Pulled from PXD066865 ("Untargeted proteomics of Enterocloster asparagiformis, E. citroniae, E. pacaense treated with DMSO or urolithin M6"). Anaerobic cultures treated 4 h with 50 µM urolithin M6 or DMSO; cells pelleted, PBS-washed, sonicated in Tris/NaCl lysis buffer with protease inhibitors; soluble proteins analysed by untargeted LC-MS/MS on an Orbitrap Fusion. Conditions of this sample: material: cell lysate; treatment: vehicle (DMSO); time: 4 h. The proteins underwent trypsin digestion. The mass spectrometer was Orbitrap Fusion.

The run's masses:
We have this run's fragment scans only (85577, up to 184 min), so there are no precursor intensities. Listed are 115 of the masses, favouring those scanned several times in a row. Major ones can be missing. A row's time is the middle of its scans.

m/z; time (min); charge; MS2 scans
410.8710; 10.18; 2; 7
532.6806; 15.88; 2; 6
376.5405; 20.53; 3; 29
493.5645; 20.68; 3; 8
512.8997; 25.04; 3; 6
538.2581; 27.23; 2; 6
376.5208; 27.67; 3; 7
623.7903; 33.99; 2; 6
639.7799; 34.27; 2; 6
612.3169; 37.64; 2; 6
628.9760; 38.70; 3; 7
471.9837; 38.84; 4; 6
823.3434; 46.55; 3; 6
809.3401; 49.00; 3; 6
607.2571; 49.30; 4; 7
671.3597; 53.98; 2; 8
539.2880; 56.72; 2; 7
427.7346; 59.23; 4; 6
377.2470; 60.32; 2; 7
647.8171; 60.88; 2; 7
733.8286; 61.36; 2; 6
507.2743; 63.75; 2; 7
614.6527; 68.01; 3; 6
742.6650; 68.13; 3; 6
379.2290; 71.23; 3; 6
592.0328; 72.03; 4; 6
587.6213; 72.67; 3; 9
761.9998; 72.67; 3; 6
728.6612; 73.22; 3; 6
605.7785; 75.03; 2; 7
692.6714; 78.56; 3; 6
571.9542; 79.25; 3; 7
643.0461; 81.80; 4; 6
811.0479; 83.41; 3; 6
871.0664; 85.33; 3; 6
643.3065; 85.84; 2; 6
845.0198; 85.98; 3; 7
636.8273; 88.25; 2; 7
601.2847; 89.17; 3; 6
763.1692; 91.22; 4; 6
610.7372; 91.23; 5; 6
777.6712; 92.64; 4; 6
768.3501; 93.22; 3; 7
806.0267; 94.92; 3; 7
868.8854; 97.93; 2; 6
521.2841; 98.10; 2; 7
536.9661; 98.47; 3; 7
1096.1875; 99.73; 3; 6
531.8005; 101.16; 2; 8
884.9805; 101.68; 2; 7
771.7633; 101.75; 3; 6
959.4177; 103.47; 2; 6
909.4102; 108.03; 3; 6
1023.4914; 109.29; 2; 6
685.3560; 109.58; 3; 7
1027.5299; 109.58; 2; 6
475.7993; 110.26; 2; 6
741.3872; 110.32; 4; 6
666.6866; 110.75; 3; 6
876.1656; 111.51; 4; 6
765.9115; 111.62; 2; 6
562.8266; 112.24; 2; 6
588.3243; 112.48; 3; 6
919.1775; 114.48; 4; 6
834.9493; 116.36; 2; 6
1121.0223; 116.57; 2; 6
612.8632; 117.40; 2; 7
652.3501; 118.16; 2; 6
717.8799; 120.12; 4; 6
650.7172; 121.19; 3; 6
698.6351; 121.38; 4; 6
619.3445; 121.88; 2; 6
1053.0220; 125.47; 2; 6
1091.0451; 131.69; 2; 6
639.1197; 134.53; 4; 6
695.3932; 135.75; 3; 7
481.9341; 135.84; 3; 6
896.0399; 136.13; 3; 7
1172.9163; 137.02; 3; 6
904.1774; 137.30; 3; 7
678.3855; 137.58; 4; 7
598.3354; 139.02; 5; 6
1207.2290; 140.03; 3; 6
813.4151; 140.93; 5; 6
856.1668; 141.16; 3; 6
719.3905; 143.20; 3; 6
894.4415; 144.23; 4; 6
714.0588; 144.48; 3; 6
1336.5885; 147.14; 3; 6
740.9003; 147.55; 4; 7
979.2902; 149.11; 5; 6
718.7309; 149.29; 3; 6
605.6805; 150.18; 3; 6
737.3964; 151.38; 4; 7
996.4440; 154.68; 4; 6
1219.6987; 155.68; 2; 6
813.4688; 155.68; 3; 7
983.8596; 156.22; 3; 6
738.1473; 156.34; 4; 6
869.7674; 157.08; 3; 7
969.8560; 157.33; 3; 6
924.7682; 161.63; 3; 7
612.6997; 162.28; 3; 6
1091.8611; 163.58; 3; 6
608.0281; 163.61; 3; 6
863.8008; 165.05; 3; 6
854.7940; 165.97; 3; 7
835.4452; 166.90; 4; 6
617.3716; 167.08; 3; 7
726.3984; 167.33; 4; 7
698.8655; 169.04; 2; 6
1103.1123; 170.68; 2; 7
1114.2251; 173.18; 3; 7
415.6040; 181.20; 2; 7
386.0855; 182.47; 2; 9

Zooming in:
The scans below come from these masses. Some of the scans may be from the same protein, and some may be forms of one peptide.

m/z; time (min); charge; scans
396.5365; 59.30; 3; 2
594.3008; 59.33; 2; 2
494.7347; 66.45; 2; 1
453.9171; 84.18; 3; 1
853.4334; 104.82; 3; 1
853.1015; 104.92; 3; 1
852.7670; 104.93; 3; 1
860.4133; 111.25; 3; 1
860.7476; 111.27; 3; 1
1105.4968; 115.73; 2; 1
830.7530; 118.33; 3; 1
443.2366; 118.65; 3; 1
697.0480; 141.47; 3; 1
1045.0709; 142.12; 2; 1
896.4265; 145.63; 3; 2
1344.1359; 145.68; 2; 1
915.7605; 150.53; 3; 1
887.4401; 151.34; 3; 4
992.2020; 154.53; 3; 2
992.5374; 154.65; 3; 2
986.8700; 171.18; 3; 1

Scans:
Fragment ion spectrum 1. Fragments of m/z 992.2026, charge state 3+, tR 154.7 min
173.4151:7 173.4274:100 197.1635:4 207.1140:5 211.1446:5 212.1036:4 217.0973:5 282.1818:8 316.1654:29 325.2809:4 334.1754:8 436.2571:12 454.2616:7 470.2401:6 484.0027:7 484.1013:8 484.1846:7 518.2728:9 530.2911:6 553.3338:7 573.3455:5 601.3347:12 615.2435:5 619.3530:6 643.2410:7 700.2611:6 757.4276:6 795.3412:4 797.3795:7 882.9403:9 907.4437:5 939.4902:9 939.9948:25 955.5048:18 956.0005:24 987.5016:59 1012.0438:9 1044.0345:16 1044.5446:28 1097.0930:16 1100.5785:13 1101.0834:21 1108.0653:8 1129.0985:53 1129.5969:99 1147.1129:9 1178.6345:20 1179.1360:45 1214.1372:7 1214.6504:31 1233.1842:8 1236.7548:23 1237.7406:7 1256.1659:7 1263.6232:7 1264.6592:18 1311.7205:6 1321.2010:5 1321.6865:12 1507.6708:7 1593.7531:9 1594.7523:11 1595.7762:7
Possible identities:
  FSVLTAVGLLPIAVSGADIDKLM[Oxidation]EGAASGR | good
From: a variant or close relative of Glucose-6-phosphate isomerase (pgi, A0ABV2FXC2, Enterocloster citroniae)
Annotated peaks: 1129.5969 -> y23^2+i, 987.5016 -> y20^2, 1129.0985 -> y23^2, 1179.1360 -> y24^2+i, 316.1654 -> b3-H2O, 1044.5446 -> y21^2+i, 956.0005 -> y20-CH4SO^2+i, 1101.0834 -> y22^2+i, 1178.6345 -> y24^2, 1264.6592 -> y26^2, 955.5048 -> y20-CH4SO^2, 1044.0345 -> y21^2, 1097.0930 -> y23-CH4SO^2, 1100.5785 -> y22^2, 601.3347 -> b6-H2O, 1594.7523 -> y16+i, 518.2728 -> y6, 1593.7531 -> y16, 1012.0438 -> y21-CH4SO^2, 334.1754 -> b3, 282.1818 -> internal-PIA, 1256.1659 -> y26-NH3^2, 797.3795 -> y16^2, 1263.6232 -> y12, 1214.1372 -> y25^2, 619.3530 -> b6, 757.4276 -> b8-H2O, 530.2911 -> b5-H2O, 1321.2010 -> y27^2, 907.4437 -> y9, 217.0973 -> b2-H2O, 207.1140 -> a2

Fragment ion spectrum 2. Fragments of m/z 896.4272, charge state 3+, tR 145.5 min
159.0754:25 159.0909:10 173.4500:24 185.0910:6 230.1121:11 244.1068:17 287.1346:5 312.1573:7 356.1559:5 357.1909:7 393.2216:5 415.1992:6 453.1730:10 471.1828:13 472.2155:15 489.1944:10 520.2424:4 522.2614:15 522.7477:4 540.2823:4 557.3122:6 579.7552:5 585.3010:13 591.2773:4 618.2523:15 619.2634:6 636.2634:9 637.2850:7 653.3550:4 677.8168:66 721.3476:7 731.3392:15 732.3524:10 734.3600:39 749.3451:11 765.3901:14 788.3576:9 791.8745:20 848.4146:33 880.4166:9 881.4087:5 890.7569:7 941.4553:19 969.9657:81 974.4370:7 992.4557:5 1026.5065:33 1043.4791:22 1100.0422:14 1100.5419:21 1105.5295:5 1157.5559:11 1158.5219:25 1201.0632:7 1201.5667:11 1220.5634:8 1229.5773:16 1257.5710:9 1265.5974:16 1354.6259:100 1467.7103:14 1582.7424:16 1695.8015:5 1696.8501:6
Possible identities:
  TGAGSDFLGWIDLPVDYDKDEFAR | firm
From: a variant or close relative of Glucose-6-phosphate isomerase (pgi, A0ABV2FXC2, Enterocloster citroniae)
Annotated peaks: 1354.6259 -> y11, 969.9657 -> y16^2, 677.8168 -> y11^2, 734.3600 -> y12^2, 848.4146 -> y14^2, 1026.5065 -> y17^2, 159.0754 -> b2, 1043.4791 -> y8, 1100.5419 -> y18^2+i, 791.8745 -> y13^2, 941.4553 -> y15^2, 244.1068 -> internal-GW, 1229.5773 -> y21^2, 1582.7424 -> y13, 522.2614 -> y4, 618.2523 -> b7-H2O, 731.3392 -> b8-H2O, 472.2155 -> internal-GWID, 1467.7103 -> y12, 1100.0422 -> y18^2, 765.3901 -> y6, 471.1828 -> b6-H2O, 230.1121 -> b3, 1201.5667 -> y20^2+i, 749.3451 -> b8, 1157.5559 -> y19^2, 489.1944 -> b6, 159.0909 -> immonium W, 1257.5710 -> y10, 788.3576 -> b9-H2O, 636.2634 -> b7, 880.4166 -> y7, 1220.5634 -> b12, 637.2850 -> y5, 721.3476 -> a8, 890.7569 -> p-NH3^3, 357.1909 -> internal-LGW, 312.1573 -> internal-PVD, 974.4370 -> b10-H2O, 1201.0632 -> y20^2, 415.1992 -> internal-WID, 579.7552 -> y9^2, 356.1559 -> b5-H2O, 992.4557 -> b10, 393.2216 -> y3, 1105.5295 -> b11, 287.1346 -> b4, 1695.8015 -> y14, 520.2424 -> internal-KDEF

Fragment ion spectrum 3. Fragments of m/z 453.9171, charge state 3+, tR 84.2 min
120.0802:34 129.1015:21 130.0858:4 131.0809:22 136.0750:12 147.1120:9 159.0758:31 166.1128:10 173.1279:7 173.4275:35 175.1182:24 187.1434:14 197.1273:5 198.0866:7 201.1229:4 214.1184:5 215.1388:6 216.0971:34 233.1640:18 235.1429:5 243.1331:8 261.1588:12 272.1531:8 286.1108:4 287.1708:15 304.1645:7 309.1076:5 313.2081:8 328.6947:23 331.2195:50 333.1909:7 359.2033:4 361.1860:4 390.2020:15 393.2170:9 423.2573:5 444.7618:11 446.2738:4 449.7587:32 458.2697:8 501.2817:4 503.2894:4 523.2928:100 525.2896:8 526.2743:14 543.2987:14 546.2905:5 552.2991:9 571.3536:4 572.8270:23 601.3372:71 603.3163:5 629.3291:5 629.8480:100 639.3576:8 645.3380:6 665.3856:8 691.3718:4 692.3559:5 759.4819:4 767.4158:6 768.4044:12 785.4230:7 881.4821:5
Possible identities:
  TGGVFIEIPDRR | firm
From: UDP-N-acetylmuramyl-tripeptide synthetase (murE, A0AA41FHH3, Enterocloster citroniae)
Annotated peaks: 523.2928 -> y8^2, 629.8480 -> y11^2, 601.3372 -> y10^2, 331.2195 -> y2, 120.0802 -> immonium F, 216.0971 -> b3, 449.7587 -> y7^2, 159.0758 -> b2, 175.1182 -> y1, 328.6947 -> y5^2, 572.8270 -> y9^2, 131.0809 -> a2, 233.1640 -> internal-FI-CO, 390.2020 -> internal-FIE, 543.2987 -> y4, 526.2743 -> y4-NH3, 768.4044 -> y6-NH3, 261.1588 -> internal-FI, 166.1128 -> y2^2, 393.2170 -> y6^2, 525.2896 -> y4-H2O, 243.1331 -> internal-IE, 639.3576 -> y5-NH3, 313.2081 -> y2-H2O, 272.1531 -> y4^2, 198.0866 -> b3-H2O, 785.4230 -> y6, 304.1645 -> internal-GVF, 767.4158 -> y6-H2O, 215.1388 -> internal-IE-CO, 881.4821 -> y7-NH3, 214.1184 -> internal-GGV, 503.2894 -> internal-FIEI, 361.1860 -> internal-GGVF

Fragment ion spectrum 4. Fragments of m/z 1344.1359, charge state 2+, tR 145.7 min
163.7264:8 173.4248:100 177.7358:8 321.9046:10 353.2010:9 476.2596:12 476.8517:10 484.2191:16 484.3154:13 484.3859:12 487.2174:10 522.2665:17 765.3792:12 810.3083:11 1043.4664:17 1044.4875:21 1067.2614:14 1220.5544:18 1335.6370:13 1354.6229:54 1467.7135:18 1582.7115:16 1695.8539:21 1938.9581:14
The same neutral mass as scan 2, in a different charge state and at about the same time. Recurring here: scan 2's b12, y4, y6, y8, y11, y12 and y13.
Possible identities:
  TGAGSDFLGWIDLPVDYDKDEFAR | good
From: a variant or close relative of Glucose-6-phosphate isomerase (pgi, A0ABV2FXC2, Enterocloster citroniae)
Annotated peaks: 1354.6229 -> y11, 1695.8539 -> y14, 1467.7135 -> y12, 1220.5544 -> b12, 522.2665 -> y4, 1043.4664 -> y8, 1582.7115 -> y13, 1938.9581 -> y16, 1335.6370 -> p-NH3^2, 765.3792 -> y6

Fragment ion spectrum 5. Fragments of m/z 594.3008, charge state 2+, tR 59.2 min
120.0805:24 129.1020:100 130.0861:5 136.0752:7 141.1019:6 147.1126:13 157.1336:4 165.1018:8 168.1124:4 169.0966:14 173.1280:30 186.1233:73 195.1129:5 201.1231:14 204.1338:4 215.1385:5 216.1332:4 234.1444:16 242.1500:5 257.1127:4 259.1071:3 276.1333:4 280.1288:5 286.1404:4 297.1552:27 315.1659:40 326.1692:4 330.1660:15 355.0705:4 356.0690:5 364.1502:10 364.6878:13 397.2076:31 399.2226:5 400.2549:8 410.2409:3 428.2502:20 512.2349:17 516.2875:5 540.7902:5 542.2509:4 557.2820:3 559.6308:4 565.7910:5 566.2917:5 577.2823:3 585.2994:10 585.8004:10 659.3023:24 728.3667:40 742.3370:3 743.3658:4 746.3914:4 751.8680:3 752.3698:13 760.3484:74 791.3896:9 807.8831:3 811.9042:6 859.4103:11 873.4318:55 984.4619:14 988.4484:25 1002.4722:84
Possible identities:
  GKEITFDYSK | firm
From: Glucose-6-phosphate isomerase (pgi, A0ABV2FXC2, Enterocloster citroniae)
Annotated peaks: 129.1020 -> y1-H2O, 1002.4722 -> y8, 760.3484 -> y6, 186.1233 -> b2, 873.4318 -> y7, 315.1659 -> b3, 397.2076 -> y3, 297.1552 -> b3-H2O, 659.3023 -> y5, 120.0805 -> immonium F, 428.2502 -> b4, 512.2349 -> y4, 234.1444 -> y2, 169.0966 -> b2-NH3, 984.4619 -> y8-H2O, 147.1126 -> y1, 585.8004 -> p-H2O^2+i, 585.2994 -> p-H2O^2, 364.1502 -> internal-TFD, 791.3896 -> b7, 400.2549 -> a4, 136.0752 -> immonium Y, 130.0861 -> y1-NH3, 566.2917 -> y9^2+i, 565.7910 -> y9^2, 215.1385 -> internal-IT, 216.1332 -> y2-H2O, 168.1124 -> b2-H2O, 410.2409 -> b4-H2O, 742.3370 -> y6-H2O

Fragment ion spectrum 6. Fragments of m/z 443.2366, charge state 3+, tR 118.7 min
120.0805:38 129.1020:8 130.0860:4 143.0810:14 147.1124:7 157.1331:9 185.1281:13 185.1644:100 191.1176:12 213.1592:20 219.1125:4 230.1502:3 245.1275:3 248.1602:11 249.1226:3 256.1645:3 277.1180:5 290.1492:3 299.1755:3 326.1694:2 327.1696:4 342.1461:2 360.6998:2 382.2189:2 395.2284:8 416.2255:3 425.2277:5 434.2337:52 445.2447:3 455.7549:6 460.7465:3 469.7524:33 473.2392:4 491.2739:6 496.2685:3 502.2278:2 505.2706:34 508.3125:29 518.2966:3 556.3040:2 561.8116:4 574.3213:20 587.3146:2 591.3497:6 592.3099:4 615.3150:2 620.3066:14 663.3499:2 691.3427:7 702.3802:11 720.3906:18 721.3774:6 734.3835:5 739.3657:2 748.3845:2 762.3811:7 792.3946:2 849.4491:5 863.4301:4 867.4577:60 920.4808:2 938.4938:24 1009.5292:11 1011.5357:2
Possible identities: unknown

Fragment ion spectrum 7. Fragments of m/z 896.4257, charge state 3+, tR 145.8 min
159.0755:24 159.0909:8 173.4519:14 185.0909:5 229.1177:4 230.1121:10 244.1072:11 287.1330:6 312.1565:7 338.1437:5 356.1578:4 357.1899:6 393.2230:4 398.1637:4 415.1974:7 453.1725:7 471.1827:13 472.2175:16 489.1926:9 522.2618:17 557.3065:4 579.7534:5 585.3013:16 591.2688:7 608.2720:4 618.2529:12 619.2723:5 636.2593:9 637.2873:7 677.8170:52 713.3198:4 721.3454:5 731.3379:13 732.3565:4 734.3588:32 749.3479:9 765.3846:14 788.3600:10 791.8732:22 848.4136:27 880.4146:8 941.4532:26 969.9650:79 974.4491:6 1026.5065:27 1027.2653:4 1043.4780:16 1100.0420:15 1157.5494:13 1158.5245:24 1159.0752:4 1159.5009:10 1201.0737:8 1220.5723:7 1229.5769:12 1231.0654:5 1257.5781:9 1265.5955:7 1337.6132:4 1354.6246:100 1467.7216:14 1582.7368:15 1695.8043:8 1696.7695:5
The same neutral mass as scan 4, at another charge and at about the same time. The peaks in common include scan 4's b12, y4, y6, y8, y11, y12 and y13.
Possible identities:
  TGAGSDFLGWIDLPVDYDKDEFAR | firm
From: a variant or close relative of Glucose-6-phosphate isomerase (pgi, A0ABV2FXC2, Enterocloster citroniae)
Annotated peaks: 1354.6246 -> y11, 969.9650 -> y16^2, 677.8170 -> y11^2, 734.3588 -> y12^2, 1026.5065 -> y17^2, 848.4136 -> y14^2, 941.4532 -> y15^2, 159.0755 -> b2, 1158.5245 -> y9, 791.8732 -> y13^2, 522.2618 -> y4, 1043.4780 -> y8, 472.2175 -> internal-GWID, 1100.0420 -> y18^2, 1582.7368 -> y13, 765.3846 -> y6, 1467.7216 -> y12, 471.1827 -> b6-H2O, 1157.5494 -> y19^2, 731.3379 -> b8-H2O, 618.2529 -> b7-H2O, 1229.5769 -> y21^2, 244.1072 -> internal-GW, 788.3600 -> b9-H2O, 230.1121 -> b3, 489.1926 -> b6, 1257.5781 -> y10, 636.2593 -> b7, 749.3479 -> b8, 159.0909 -> immonium W, 1695.8043 -> y14, 1201.0737 -> y20^2, 880.4146 -> y7, 637.2873 -> y5, 1220.5723 -> b12, 312.1565 -> internal-PVD, 415.1974 -> internal-WID, 287.1330 -> b4, 974.4491 -> b10-H2O, 357.1899 -> internal-LGW, 721.3454 -> a8, 579.7534 -> y9^2, 619.2723 -> y5-H2O, 1337.6132 -> y11-NH3, 229.1177 -> internal-ID, 393.2230 -> y3, 356.1578 -> b5-H2O

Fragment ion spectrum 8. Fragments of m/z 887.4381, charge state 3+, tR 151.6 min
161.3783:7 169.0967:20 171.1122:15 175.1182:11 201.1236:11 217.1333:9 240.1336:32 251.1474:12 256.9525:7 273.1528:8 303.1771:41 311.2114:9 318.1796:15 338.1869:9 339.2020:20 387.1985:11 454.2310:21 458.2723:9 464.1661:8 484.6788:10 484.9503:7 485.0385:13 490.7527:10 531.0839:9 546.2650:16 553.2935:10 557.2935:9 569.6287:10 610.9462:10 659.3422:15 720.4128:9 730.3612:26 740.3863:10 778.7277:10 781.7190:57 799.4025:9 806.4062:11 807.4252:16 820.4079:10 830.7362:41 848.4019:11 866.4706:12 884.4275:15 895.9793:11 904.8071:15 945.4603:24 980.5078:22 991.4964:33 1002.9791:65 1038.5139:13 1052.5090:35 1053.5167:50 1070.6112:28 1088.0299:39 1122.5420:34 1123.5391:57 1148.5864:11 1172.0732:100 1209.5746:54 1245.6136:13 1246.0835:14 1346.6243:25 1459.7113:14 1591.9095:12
Possible identities:
  GIFPAAVDLTTDLHSMGQFIQDGAR | good
From: a variant or close relative of Glucose-6-phosphate isomerase (pgi, A0ABV2FXC2, Enterocloster citroniae)
Annotated peaks: 1172.0732 -> y22^2, 1002.9791 -> y18^2, 781.7190 -> y22^3, 1123.5391 -> y21^2, 1209.5746 -> y11, 303.1771 -> y3, 830.7362 -> y23^3, 1088.0299 -> y20^2, 1052.5090 -> y19^2, 1122.5420 -> y10, 991.4964 -> y9, 240.1336 -> internal-PAA, 730.3612 -> y13^2, 1346.6243 -> y12, 945.4603 -> y17^2, 454.2310 -> internal-PAAVD, 339.2020 -> internal-PAAV, 169.0967 -> internal-PA, 546.2650 -> y5, 171.1122 -> b2, 659.3422 -> y6, 318.1796 -> b3, 1459.7113 -> y13, 1245.6136 -> y23^2, 866.4706 -> b9-H2O, 806.4062 -> y7, 175.1182 -> y1

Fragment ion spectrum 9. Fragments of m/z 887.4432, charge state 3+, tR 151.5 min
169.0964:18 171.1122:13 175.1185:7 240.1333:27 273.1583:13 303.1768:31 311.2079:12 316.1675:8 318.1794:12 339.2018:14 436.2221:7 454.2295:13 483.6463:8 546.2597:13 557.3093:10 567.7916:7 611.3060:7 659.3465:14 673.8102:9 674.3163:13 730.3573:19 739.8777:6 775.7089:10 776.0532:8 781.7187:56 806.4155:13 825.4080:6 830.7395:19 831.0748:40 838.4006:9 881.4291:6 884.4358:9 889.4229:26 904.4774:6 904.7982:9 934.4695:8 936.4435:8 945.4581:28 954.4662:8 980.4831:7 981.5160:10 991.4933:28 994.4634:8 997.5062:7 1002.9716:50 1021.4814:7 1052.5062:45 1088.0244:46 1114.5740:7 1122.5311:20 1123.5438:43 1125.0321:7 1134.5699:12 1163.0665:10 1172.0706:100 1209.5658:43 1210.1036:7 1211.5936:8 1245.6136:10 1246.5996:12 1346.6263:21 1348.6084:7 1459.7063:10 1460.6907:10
The same precursor as scan 8 and at about the same time. The peaks in common include that scan's y18^2, y19^2, y20^2, y21^2, y22^2, y22^3, y23^2 and y23^3.
Possible identities:
  GIFPAAVDLTTDLHSMGQFIQDGAR | firm
From: a variant or close relative of Glucose-6-phosphate isomerase (pgi, A0ABV2FXC2, Enterocloster citroniae)
Annotated peaks: 1172.0706 -> y22^2, 781.7187 -> y22^3, 1002.9716 -> y18^2, 1088.0244 -> y20^2, 1052.5062 -> y19^2, 1123.5438 -> y21^2, 1209.5658 -> y11, 831.0748 -> y23^3+i, 303.1768 -> y3, 945.4581 -> y17^2, 991.4933 -> y9, 240.1333 -> internal-PAA, 1346.6263 -> y12, 1122.5311 -> y10, 830.7395 -> y23^3, 730.3573 -> y13^2, 169.0964 -> internal-PA, 339.2018 -> internal-PAAV, 659.3465 -> y6, 454.2295 -> internal-PAAVD, 171.1122 -> b2, 546.2597 -> y5, 674.3163 -> y12^2+i, 806.4155 -> y7, 318.1794 -> b3, 1459.7063 -> y13, 1245.6136 -> y23^2, 557.3093 -> b6, 1163.0665 -> y22-H2O^2, 673.8102 -> y12^2, 838.4006 -> y15^2, 934.4695 -> y8, 994.4634 -> y18-NH3^2, 316.1675 -> internal-FPA, 175.1185 -> y1, 881.4291 -> p-H2O^3

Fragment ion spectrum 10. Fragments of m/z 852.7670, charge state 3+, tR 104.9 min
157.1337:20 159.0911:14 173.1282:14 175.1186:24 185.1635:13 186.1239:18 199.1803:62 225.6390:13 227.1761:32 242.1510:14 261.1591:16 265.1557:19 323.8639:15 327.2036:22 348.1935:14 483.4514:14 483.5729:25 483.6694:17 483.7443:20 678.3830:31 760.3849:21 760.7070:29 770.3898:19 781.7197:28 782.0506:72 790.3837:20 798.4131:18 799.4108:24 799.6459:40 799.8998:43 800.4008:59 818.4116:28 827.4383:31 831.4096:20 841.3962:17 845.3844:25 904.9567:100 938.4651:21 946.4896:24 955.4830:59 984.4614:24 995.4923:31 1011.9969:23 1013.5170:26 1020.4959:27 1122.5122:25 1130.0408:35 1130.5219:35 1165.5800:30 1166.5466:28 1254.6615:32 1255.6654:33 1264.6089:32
Possible identities:
  ILAGYETPDEGGVYLDGKPLSAYK | good
From: ABC transporter, ATP-binding protein (CLOSTASPAR_05206, C0D7F9, [Clostridium] asparagiforme)
Annotated peaks: 904.9567 -> y17^2, 199.1803 -> a2, 955.4830 -> y18^2, 1130.0408 -> y21^2, 1255.6654 -> y11+i, 1254.6615 -> y11, 227.1761 -> b2, 827.4383 -> b8-H2O, 678.3830 -> y6, 242.1510 -> internal-LAG

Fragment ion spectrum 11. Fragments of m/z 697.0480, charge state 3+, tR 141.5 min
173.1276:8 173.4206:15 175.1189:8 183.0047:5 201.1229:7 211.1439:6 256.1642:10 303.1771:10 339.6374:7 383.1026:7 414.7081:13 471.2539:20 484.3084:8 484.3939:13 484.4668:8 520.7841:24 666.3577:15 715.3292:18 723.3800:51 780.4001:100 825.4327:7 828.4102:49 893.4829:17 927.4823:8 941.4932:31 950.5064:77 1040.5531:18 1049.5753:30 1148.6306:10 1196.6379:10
Possible identities:
  IQGDSDVLLVVGIGGSYLGAR | firm
From: a variant or close relative of Glucose-6-phosphate isomerase (pgi, A0ABV2FXC2, Enterocloster citroniae)
Annotated peaks: 780.4001 -> y8, 950.5064 -> y10, 723.3800 -> y7, 828.4102 -> b8, 941.4932 -> b9, 1049.5753 -> y11, 715.3292 -> b7, 1040.5531 -> b10, 893.4829 -> y9, 666.3577 -> y6, 303.1771 -> y3, 256.1642 -> internal-VVG, 175.1189 -> y1

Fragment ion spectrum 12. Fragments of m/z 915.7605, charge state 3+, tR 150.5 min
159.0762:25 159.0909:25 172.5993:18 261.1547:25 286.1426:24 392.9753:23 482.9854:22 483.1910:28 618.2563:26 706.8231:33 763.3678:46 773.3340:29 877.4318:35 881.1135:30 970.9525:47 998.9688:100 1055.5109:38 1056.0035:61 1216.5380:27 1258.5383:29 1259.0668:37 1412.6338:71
Possible identities:
  TGAGSDFLGWIDLPVDYDK[Carboxymethyl]DEFAR | speculative
From: a variant or close relative of Glucose-6-phosphate isomerase (pgi, A0ABV2FXC2, Enterocloster citroniae), if the peptide is right
Annotated peaks: 998.9688 -> y16^2, 1412.6338 -> y11, 1056.0035 -> y17^2+i, 763.3678 -> y12^2, 1055.5109 -> y17^2, 877.4318 -> y14^2, 706.8231 -> y11^2, 618.2563 -> b7-H2O, 159.0762 -> b2, 159.0909 -> immonium W

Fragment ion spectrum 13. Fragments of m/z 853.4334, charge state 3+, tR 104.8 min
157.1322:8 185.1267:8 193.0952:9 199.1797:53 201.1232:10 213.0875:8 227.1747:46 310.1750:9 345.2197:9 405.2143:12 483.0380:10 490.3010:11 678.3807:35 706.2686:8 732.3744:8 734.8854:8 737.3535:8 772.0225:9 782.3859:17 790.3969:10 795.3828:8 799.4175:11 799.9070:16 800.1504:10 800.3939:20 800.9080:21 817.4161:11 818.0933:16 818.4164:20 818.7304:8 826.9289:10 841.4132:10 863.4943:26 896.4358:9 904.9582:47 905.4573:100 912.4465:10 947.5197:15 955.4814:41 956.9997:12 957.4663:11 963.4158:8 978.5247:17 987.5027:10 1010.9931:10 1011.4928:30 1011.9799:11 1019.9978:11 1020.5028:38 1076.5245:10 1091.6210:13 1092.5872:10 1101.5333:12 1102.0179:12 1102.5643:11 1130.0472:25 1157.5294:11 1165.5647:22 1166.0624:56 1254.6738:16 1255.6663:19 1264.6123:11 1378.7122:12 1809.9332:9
Possible identities:
  ILAGYETPDEGGVYLDGKPLSAYK at M+2 | firm
From: ABC transporter, ATP-binding protein (CLOSTASPAR_05206, C0D7F9, [Clostridium] asparagiforme)
Annotated peaks: 905.4573 -> y17^2+i, 1166.0624 -> y22^2+i, 199.1797 -> a2, 904.9582 -> y17^2, 227.1747 -> b2, 955.4814 -> y18^2, 1020.5028 -> y19^2+i, 678.3807 -> y6, 1011.4928 -> y19-NH3^2, 863.4943 -> y8, 1130.0472 -> y21^2, 1165.5647 -> y22^2, 1255.6663 -> y11+i, 978.5247 -> y9, 1254.6738 -> y11, 1091.6210 -> y10, 1101.5333 -> y20^2, 405.2143 -> internal-LAGY, 1019.9978 -> y19^2, 790.3969 -> y15-NH3^2, 1010.9931 -> y19-H2O^2, 896.4358 -> y17-NH3^2, 310.1750 -> y2

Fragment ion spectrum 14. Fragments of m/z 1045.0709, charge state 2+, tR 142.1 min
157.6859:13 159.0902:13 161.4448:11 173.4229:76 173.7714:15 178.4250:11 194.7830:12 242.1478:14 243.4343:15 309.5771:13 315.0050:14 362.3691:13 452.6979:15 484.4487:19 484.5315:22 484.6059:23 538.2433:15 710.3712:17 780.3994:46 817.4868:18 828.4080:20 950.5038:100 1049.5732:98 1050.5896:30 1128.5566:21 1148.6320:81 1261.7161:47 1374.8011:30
The same neutral mass as scan 11, in a different charge state. Shared peaks include scan 11's b8, y8, y10 and y11.
Possible identities:
  IQGDSDVLLVVGIGGSYLGAR | good
From: a variant or close relative of Glucose-6-phosphate isomerase (pgi, A0ABV2FXC2, Enterocloster citroniae)
Annotated peaks: 950.5038 -> y10, 1049.5732 -> y11, 1148.6320 -> y12, 1261.7161 -> y13, 780.3994 -> y8, 1374.8011 -> y14, 828.4080 -> b8, 242.1478 -> b2

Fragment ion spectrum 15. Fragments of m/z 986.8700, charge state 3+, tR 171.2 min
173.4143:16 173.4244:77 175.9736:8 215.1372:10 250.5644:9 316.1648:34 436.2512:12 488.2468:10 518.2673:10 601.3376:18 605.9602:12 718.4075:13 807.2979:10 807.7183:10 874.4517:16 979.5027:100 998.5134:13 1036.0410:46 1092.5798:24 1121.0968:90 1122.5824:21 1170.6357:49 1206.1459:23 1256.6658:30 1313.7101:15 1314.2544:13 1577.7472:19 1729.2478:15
Relative to scan 1, this peptide measures about 16.00 Da lighter. Shared peaks include scan 1's y6. Moved by the same mass, divided by the ion's charge: that scan's y16 to 1577.7472, y20^2 to 979.5027, y21^2 to 1036.0410, y22^2 to 1092.5798, y23^2 to 1121.0968.
Possible identities:
  FSVLTAVGLLPIAVSGADIDKLMEGAASGR | good
From: a variant or close relative of Glucose-6-phosphate isomerase (pgi, A0ABV2FXC2, Enterocloster citroniae)
Annotated peaks: 979.5027 -> y20^2, 1121.0968 -> y23^2, 1170.6357 -> y24^2, 1036.0410 -> y21^2, 316.1648 -> b3-H2O, 1256.6658 -> y26^2, 1092.5798 -> y22^2, 1206.1459 -> y25^2, 1577.7472 -> y16, 601.3376 -> b6-H2O, 718.4075 -> b7, 518.2673 -> y6, 215.1372 -> internal-LT

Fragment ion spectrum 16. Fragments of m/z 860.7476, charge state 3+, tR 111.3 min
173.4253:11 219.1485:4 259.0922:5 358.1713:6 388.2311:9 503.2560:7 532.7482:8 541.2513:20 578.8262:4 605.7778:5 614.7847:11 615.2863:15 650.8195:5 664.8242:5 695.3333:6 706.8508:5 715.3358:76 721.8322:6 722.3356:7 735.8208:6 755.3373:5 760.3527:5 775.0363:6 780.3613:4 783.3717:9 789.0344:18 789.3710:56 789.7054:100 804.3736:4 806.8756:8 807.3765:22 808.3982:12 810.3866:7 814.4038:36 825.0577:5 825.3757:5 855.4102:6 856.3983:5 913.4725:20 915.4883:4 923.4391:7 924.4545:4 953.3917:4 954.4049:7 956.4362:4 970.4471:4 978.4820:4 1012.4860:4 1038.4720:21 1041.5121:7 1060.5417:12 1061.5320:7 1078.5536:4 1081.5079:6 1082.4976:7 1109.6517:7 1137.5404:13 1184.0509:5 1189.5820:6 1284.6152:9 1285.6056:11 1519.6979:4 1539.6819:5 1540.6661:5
Possible identities:
  GALKNLADEEGYEEFVVPDDVGGR at M+1 | good
From: a variant or close relative of Glucose-6-phosphate isomerase (pgi, A0ABV2FXC2, Enterocloster citroniae)
Annotated peaks: 715.3358 -> y7, 814.4038 -> y8, 913.4725 -> y9, 1060.5417 -> y10, 388.2311 -> y4, 503.2560 -> y5, 1041.5121 -> b10, 1189.5820 -> y11, 358.1713 -> y7^2, 1081.5079 -> b11-NH3, 825.3757 -> b15-NH3^2, 760.3527 -> b14^2, 1519.6979 -> b14

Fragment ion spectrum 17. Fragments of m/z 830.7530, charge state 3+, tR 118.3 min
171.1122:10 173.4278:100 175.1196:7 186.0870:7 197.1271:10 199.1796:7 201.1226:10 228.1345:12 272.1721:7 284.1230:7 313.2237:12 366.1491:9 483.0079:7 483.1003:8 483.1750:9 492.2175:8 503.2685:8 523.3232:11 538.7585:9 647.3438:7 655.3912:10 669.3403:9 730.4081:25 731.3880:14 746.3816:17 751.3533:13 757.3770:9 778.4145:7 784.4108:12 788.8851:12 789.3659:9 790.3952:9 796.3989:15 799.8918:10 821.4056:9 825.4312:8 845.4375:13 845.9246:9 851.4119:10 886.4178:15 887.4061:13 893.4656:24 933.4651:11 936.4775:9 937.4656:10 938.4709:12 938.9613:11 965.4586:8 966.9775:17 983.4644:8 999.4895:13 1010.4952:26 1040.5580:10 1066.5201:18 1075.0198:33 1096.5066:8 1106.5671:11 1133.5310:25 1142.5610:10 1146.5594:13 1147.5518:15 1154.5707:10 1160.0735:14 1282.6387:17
Possible identities:
  GLGIESGWLDRYPGELSGGELQR at M+1 | firm
From: ABC transporter, ATP-binding protein (CLOSTASPAR_05206, C0D7F9, [Clostridium] asparagiforme)
Annotated peaks: 1075.0198 -> y19^2, 1010.4952 -> y18^2, 1066.5201 -> y19-NH3^2, 746.3816 -> y7, 966.9775 -> y17^2, 731.3880 -> y13^2, 1160.0735 -> y21^2, 845.4375 -> y15^2, 228.1345 -> b3, 938.4709 -> y16^2, 788.8851 -> y14^2, 171.1122 -> b2, 1142.5610 -> y11, 284.1230 -> internal-PGE, 175.1196 -> y1

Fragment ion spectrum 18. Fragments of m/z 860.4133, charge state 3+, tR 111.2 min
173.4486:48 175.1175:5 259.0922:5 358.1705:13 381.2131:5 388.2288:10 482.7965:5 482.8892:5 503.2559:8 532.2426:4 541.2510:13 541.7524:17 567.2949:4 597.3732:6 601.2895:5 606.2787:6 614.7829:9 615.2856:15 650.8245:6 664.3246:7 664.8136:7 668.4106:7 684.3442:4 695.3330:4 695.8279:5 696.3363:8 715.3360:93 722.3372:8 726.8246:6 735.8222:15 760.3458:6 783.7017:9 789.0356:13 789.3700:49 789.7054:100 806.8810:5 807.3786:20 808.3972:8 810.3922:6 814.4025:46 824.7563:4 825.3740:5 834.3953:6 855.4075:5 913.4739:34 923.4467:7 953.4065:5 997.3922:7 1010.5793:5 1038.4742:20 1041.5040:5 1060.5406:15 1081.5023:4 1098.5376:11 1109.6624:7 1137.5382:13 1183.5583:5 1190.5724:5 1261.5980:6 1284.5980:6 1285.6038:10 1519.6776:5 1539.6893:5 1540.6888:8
Possible identities:
  GALKNLADEEGYEEFVVPDDVGGR | firm
From: a variant or close relative of Glucose-6-phosphate isomerase (pgi, A0ABV2FXC2, Enterocloster citroniae)
Annotated peaks: 715.3360 -> y7, 814.4025 -> y8, 913.4739 -> y9, 541.7524 -> b11-NH3^2+i, 1060.5406 -> y10, 541.2510 -> b11-NH3^2, 358.1705 -> y7^2, 1137.5382 -> b21-NH3^2, 1098.5376 -> b11, 388.2288 -> y4, 503.2559 -> y5, 668.4106 -> b7, 1261.5980 -> b12, 760.3458 -> b14^2, 597.3732 -> b6, 1041.5040 -> b10, 1519.6776 -> b14, 825.3740 -> b15-NH3^2, 175.1175 -> y1, 695.8279 -> b13^2, 1081.5023 -> b11-NH3

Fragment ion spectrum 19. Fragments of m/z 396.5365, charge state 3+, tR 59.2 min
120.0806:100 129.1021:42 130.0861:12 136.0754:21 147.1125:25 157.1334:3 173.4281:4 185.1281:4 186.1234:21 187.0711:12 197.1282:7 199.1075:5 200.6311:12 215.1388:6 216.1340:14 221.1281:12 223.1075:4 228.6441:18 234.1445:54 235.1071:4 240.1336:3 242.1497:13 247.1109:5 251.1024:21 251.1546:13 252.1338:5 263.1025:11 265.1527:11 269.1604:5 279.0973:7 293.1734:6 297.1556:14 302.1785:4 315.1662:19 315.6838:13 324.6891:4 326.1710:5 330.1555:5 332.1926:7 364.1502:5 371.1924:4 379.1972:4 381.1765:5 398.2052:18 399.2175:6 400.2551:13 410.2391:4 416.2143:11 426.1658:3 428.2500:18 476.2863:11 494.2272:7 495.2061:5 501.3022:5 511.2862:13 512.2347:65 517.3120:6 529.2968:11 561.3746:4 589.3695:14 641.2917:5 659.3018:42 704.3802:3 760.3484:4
The same neutral mass as scan 5, at another charge and at about the same time. The peaks in common include that scan's b2, b3, b4, y1, y2, y4, y5 and y6.
Possible identities:
  GKEITFDYSK | firm
From: Glucose-6-phosphate isomerase (pgi, A0ABV2FXC2, Enterocloster citroniae)
Annotated peaks: 120.0806 -> immonium F, 512.2347 -> y4, 234.1445 -> y2, 129.1021 -> y1-H2O, 659.3018 -> y5, 147.1125 -> y1, 186.1234 -> b2, 251.1024 -> internal-YS, 136.0754 -> immonium Y, 315.1662 -> b3, 428.2500 -> b4, 297.1556 -> b3-H2O, 216.1340 -> y2-H2O, 511.2862 -> b5-H2O, 400.2551 -> a4, 130.0861 -> y1-NH3, 265.1527 -> b5^2, 529.2968 -> b5, 263.1025 -> internal-FD, 279.0973 -> internal-DY, 197.1282 -> internal-IT-H2O, 494.2272 -> y4-H2O, 215.1388 -> internal-IT, 495.2061 -> y4-NH3, 330.1555 -> y5^2, 364.1502 -> internal-TFD, 199.1075 -> y3^2, 641.2917 -> y5-H2O, 501.3022 -> a5, 379.1972 -> y3-H2O, 235.1071 -> internal-FD-CO, 223.1075 -> internal-YS-CO, 410.2391 -> b4-H2O, 760.3484 -> y6, 426.1658 -> internal-FDY

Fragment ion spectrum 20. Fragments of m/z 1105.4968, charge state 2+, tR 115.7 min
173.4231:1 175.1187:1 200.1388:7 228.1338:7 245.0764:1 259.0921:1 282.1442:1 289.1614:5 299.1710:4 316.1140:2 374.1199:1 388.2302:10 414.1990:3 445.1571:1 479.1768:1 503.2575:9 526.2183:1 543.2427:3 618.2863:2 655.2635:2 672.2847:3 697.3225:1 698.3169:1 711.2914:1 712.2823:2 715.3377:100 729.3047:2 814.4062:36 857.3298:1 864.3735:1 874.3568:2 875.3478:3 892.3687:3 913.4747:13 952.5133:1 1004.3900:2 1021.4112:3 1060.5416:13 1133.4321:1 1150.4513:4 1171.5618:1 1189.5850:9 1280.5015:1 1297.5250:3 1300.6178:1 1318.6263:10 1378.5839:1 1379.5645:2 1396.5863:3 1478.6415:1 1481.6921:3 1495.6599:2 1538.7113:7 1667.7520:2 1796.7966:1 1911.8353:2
Against scan 18, the neutral mass is about 369.24 Da lighter. The peaks in common include scan 18's y1, y4, y5, y7, y8, y9 and y10. Moved by the same mass: scan 18's b6 to 228.1338 (b2 here), b7 to 299.1710 (b3 here), b11 to 729.3047 (b7 here), b12 to 892.3687 (b8 here), b14 to 1150.4513 (b10 here).
Possible identities:
  NLADEEGYEEFVVPDDVGGR | firm
From: a variant or close relative of Glucose-6-phosphate isomerase (pgi, A0ABV2FXC2, Enterocloster citroniae)
Annotated peaks: 715.3377 -> y7, 814.4062 -> y8, 913.4747 -> y9, 1060.5416 -> y10, 1318.6263 -> y12, 388.2302 -> y4, 1189.5850 -> y11, 503.2575 -> y5, 1538.7113 -> y14, 228.1338 -> b2, 200.1388 -> a2, 289.1614 -> y3, 299.1710 -> b3, 1150.4513 -> b10, 672.2847 -> b6, 892.3687 -> b8, 1297.5250 -> b11, 1481.6921 -> y13, 1396.5863 -> b12, 1021.4112 -> b9, 414.1990 -> b4, 875.3478 -> b8-NH3, 543.2427 -> b5, 1667.7520 -> y15, 712.2823 -> b7-NH3, 1004.3900 -> b9-NH3, 618.2863 -> y6, 729.3047 -> b7, 655.2635 -> b6-NH3, 1495.6599 -> b13, 874.3568 -> b8-H2O, 1911.8353 -> y17, 1379.5645 -> b12-NH3, 316.1140 -> internal-ADE, 1280.5015 -> b11-NH3, 1300.6178 -> y12-H2O, 526.2183 -> b5-NH3, 697.3225 -> y7-H2O, 175.1187 -> y1, 1133.4321 -> b10-NH3, 698.3169 -> y7-NH3, 445.1571 -> internal-ADEE, 374.1199 -> internal-DEE, 864.3735 -> a8, 282.1442 -> b3-NH3, 711.2914 -> b7-H2O, 479.1768 -> internal-EEGY, 245.0764 -> internal-DE, 259.0921 -> internal-EE, 1796.7966 -> y16, 1378.5839 -> b12-H2O, 1478.6415 -> b13-NH3

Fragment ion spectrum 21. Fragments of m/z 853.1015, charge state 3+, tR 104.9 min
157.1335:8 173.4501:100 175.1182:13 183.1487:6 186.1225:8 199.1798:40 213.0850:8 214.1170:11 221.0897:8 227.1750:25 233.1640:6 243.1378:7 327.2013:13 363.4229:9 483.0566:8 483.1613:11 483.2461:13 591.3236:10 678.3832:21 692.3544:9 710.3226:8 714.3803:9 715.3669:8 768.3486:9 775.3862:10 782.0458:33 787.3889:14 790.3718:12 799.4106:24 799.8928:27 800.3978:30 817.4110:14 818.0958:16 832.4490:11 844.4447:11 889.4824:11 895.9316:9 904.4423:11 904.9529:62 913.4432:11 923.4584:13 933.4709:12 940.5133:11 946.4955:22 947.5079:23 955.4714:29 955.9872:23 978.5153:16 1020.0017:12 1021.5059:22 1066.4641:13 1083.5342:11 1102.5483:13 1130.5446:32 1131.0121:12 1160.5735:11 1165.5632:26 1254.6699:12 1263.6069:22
Possible identities:
  ILAGYETPDEGGVYLDGKPLSAYK at M+1 | good
From: ABC transporter, ATP-binding protein (CLOSTASPAR_05206, C0D7F9, [Clostridium] asparagiforme)
Annotated peaks: 904.9529 -> y17^2, 199.1798 -> a2, 955.4714 -> y18^2, 1165.5632 -> y22^2, 227.1750 -> b2, 678.3832 -> y6, 978.5153 -> y9, 1020.0017 -> y19^2, 1254.6699 -> y11, 214.1170 -> internal-GGV

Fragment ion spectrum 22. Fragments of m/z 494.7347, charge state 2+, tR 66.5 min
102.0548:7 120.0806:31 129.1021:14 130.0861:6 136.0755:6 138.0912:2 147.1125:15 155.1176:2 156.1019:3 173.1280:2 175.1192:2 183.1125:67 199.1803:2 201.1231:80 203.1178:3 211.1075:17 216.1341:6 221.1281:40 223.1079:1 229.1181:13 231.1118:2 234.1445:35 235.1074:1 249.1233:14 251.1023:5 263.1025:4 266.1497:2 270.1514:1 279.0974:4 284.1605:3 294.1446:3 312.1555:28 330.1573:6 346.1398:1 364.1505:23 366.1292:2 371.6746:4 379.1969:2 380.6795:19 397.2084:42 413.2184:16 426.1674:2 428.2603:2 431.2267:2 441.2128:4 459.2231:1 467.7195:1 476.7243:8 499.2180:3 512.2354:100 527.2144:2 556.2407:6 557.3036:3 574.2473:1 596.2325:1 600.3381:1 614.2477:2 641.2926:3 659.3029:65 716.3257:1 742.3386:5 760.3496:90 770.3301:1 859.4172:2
Possible identities:
  EVTFDYSK | firm
From: a variant or close relative of Glucose-6-phosphate isomerase (pgi, A0ABV2FXC2, Enterocloster citroniae)
Annotated peaks: 512.2354 -> y4, 760.3496 -> y6, 201.1231 -> a2, 659.3029 -> y5, 397.2084 -> y3, 221.1281 -> internal-TF-CO, 234.1445 -> y2, 120.0806 -> immonium F, 312.1555 -> b3-H2O, 364.1505 -> internal-TFD, 380.6795 -> y6^2, 211.1075 -> b2-H2O, 147.1125 -> y1, 129.1021 -> y1-H2O, 249.1233 -> internal-TF, 229.1181 -> b2, 102.0548 -> a1, 216.1341 -> y2-H2O, 330.1573 -> y5^2, 130.0861 -> y1-NH3, 136.0755 -> immonium Y, 251.1023 -> internal-YS, 742.3386 -> y6-H2O, 371.6746 -> y6-H2O^2, 263.1025 -> internal-FD, 279.0974 -> internal-DY, 641.2926 -> y5-H2O, 366.1292 -> internal-DYS, 527.2144 -> internal-TFDY, 859.4172 -> y7, 231.1118 -> internal-TF-H2O, 379.1969 -> y3-H2O, 426.1674 -> internal-FDY, 459.2231 -> b4-H2O, 574.2473 -> b5-H2O, 235.1074 -> internal-FD-CO, 223.1079 -> internal-YS-CO, 346.1398 -> internal-TFD-H2O

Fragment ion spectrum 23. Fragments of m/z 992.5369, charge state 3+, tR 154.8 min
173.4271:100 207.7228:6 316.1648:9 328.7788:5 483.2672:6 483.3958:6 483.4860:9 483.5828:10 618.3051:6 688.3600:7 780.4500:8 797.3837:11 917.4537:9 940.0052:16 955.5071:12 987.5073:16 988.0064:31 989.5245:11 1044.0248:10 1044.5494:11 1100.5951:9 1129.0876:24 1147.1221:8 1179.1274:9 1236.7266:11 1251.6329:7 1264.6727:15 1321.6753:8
Possible identities:
  FSVLTAVGLLPIAVSGADIDKLM[Oxidation]EGAASGR at M+1 | tentative
From: a variant or close relative of Glucose-6-phosphate isomerase (pgi, A0ABV2FXC2, Enterocloster citroniae), if the peptide is right
Annotated peaks: 988.0064 -> y20^2+i, 1129.0876 -> y23^2, 987.5073 -> y20^2, 1264.6727 -> y26^2, 955.5071 -> y20-CH4SO^2, 797.3837 -> y16^2, 1044.0248 -> y21^2, 1100.5951 -> y22^2, 316.1648 -> b3-H2O

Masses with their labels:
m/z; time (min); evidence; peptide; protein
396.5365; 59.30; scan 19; GKEITFDYSK; pgi
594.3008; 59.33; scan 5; GKEITFDYSK; pgi
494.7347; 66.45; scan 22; EVTFDYSK; a variant or close relative of pgi
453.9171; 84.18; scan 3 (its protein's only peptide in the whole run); TGGVFIEIPDRR; murE (rests on one peptide)
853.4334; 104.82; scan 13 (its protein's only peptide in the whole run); ILAGYETPDEGGVYLDGKPLSAYK at M+2; ABC transporter, ATP-binding protein (C0D7F9) (rests on one peptide)
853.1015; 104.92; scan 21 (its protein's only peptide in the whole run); ILAGYETPDEGGVYLDGKPLSAYK at M+1; ABC transporter, ATP-binding protein (C0D7F9) (rests on one peptide)
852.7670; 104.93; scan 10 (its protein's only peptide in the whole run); ILAGYETPDEGGVYLDGKPLSAYK; ABC transporter, ATP-binding protein (C0D7F9) (rests on one peptide)
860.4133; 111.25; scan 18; GALKNLADEEGYEEFVVPDDVGGR; a variant or close relative of pgi
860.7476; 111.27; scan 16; GALKNLADEEGYEEFVVPDDVGGR at M+1; a variant or close relative of pgi
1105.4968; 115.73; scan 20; NLADEEGYEEFVVPDDVGGR; a variant or close relative of pgi
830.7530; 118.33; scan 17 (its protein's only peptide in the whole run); GLGIESGWLDRYPGELSGGELQR at M+1; ABC transporter, ATP-binding protein (C0D7F9) (rests on one peptide)
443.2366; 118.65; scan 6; unlabelled; -
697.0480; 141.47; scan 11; IQGDSDVLLVVGIGGSYLGAR; a variant or close relative of pgi
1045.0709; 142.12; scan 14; IQGDSDVLLVVGIGGSYLGAR; a variant or close relative of pgi
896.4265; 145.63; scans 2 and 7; TGAGSDFLGWIDLPVDYDKDEFAR; a variant or close relative of pgi
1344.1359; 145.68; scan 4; TGAGSDFLGWIDLPVDYDKDEFAR; a variant or close relative of pgi
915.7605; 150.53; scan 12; TGAGSDFLGWIDLPVDYDK[Carboxymethyl]DEFAR (only a guess); a variant or close relative of pgi, if the peptide is right
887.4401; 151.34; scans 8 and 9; GIFPAAVDLTTDLHSMGQFIQDGAR; a variant or close relative of pgi
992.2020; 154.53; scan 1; FSVLTAVGLLPIAVSGADIDKLM[Oxidation]EGAASGR; a variant or close relative of pgi
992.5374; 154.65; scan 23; FSVLTAVGLLPIAVSGADIDKLM[Oxidation]EGAASGR at M+1 (uncertain); a variant or close relative of pgi, if the peptide is right
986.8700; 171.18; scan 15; FSVLTAVGLLPIAVSGADIDKLMEGAASGR; a variant or close relative of pgi

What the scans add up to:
- Scans 1, 2, 4, 5, 7, 8, 9, 11, 14, 15, 16, 18, 19, 20 and 22: 8 peptides of Glucose-6-phosphate isomerase (pgi, A0ABV2FXC2, Enterocloster citroniae) or of its close relatives. Scans 12 and 23 may belong here too.
- Scans 10, 13, 17 and 21: 2 peptides of ABC transporter, ATP-binding protein (CLOSTASPAR_05206, C0D7F9, [Clostridium] asparagiforme). These scans cover residues 49-72 and 111-133 of its 204 residues.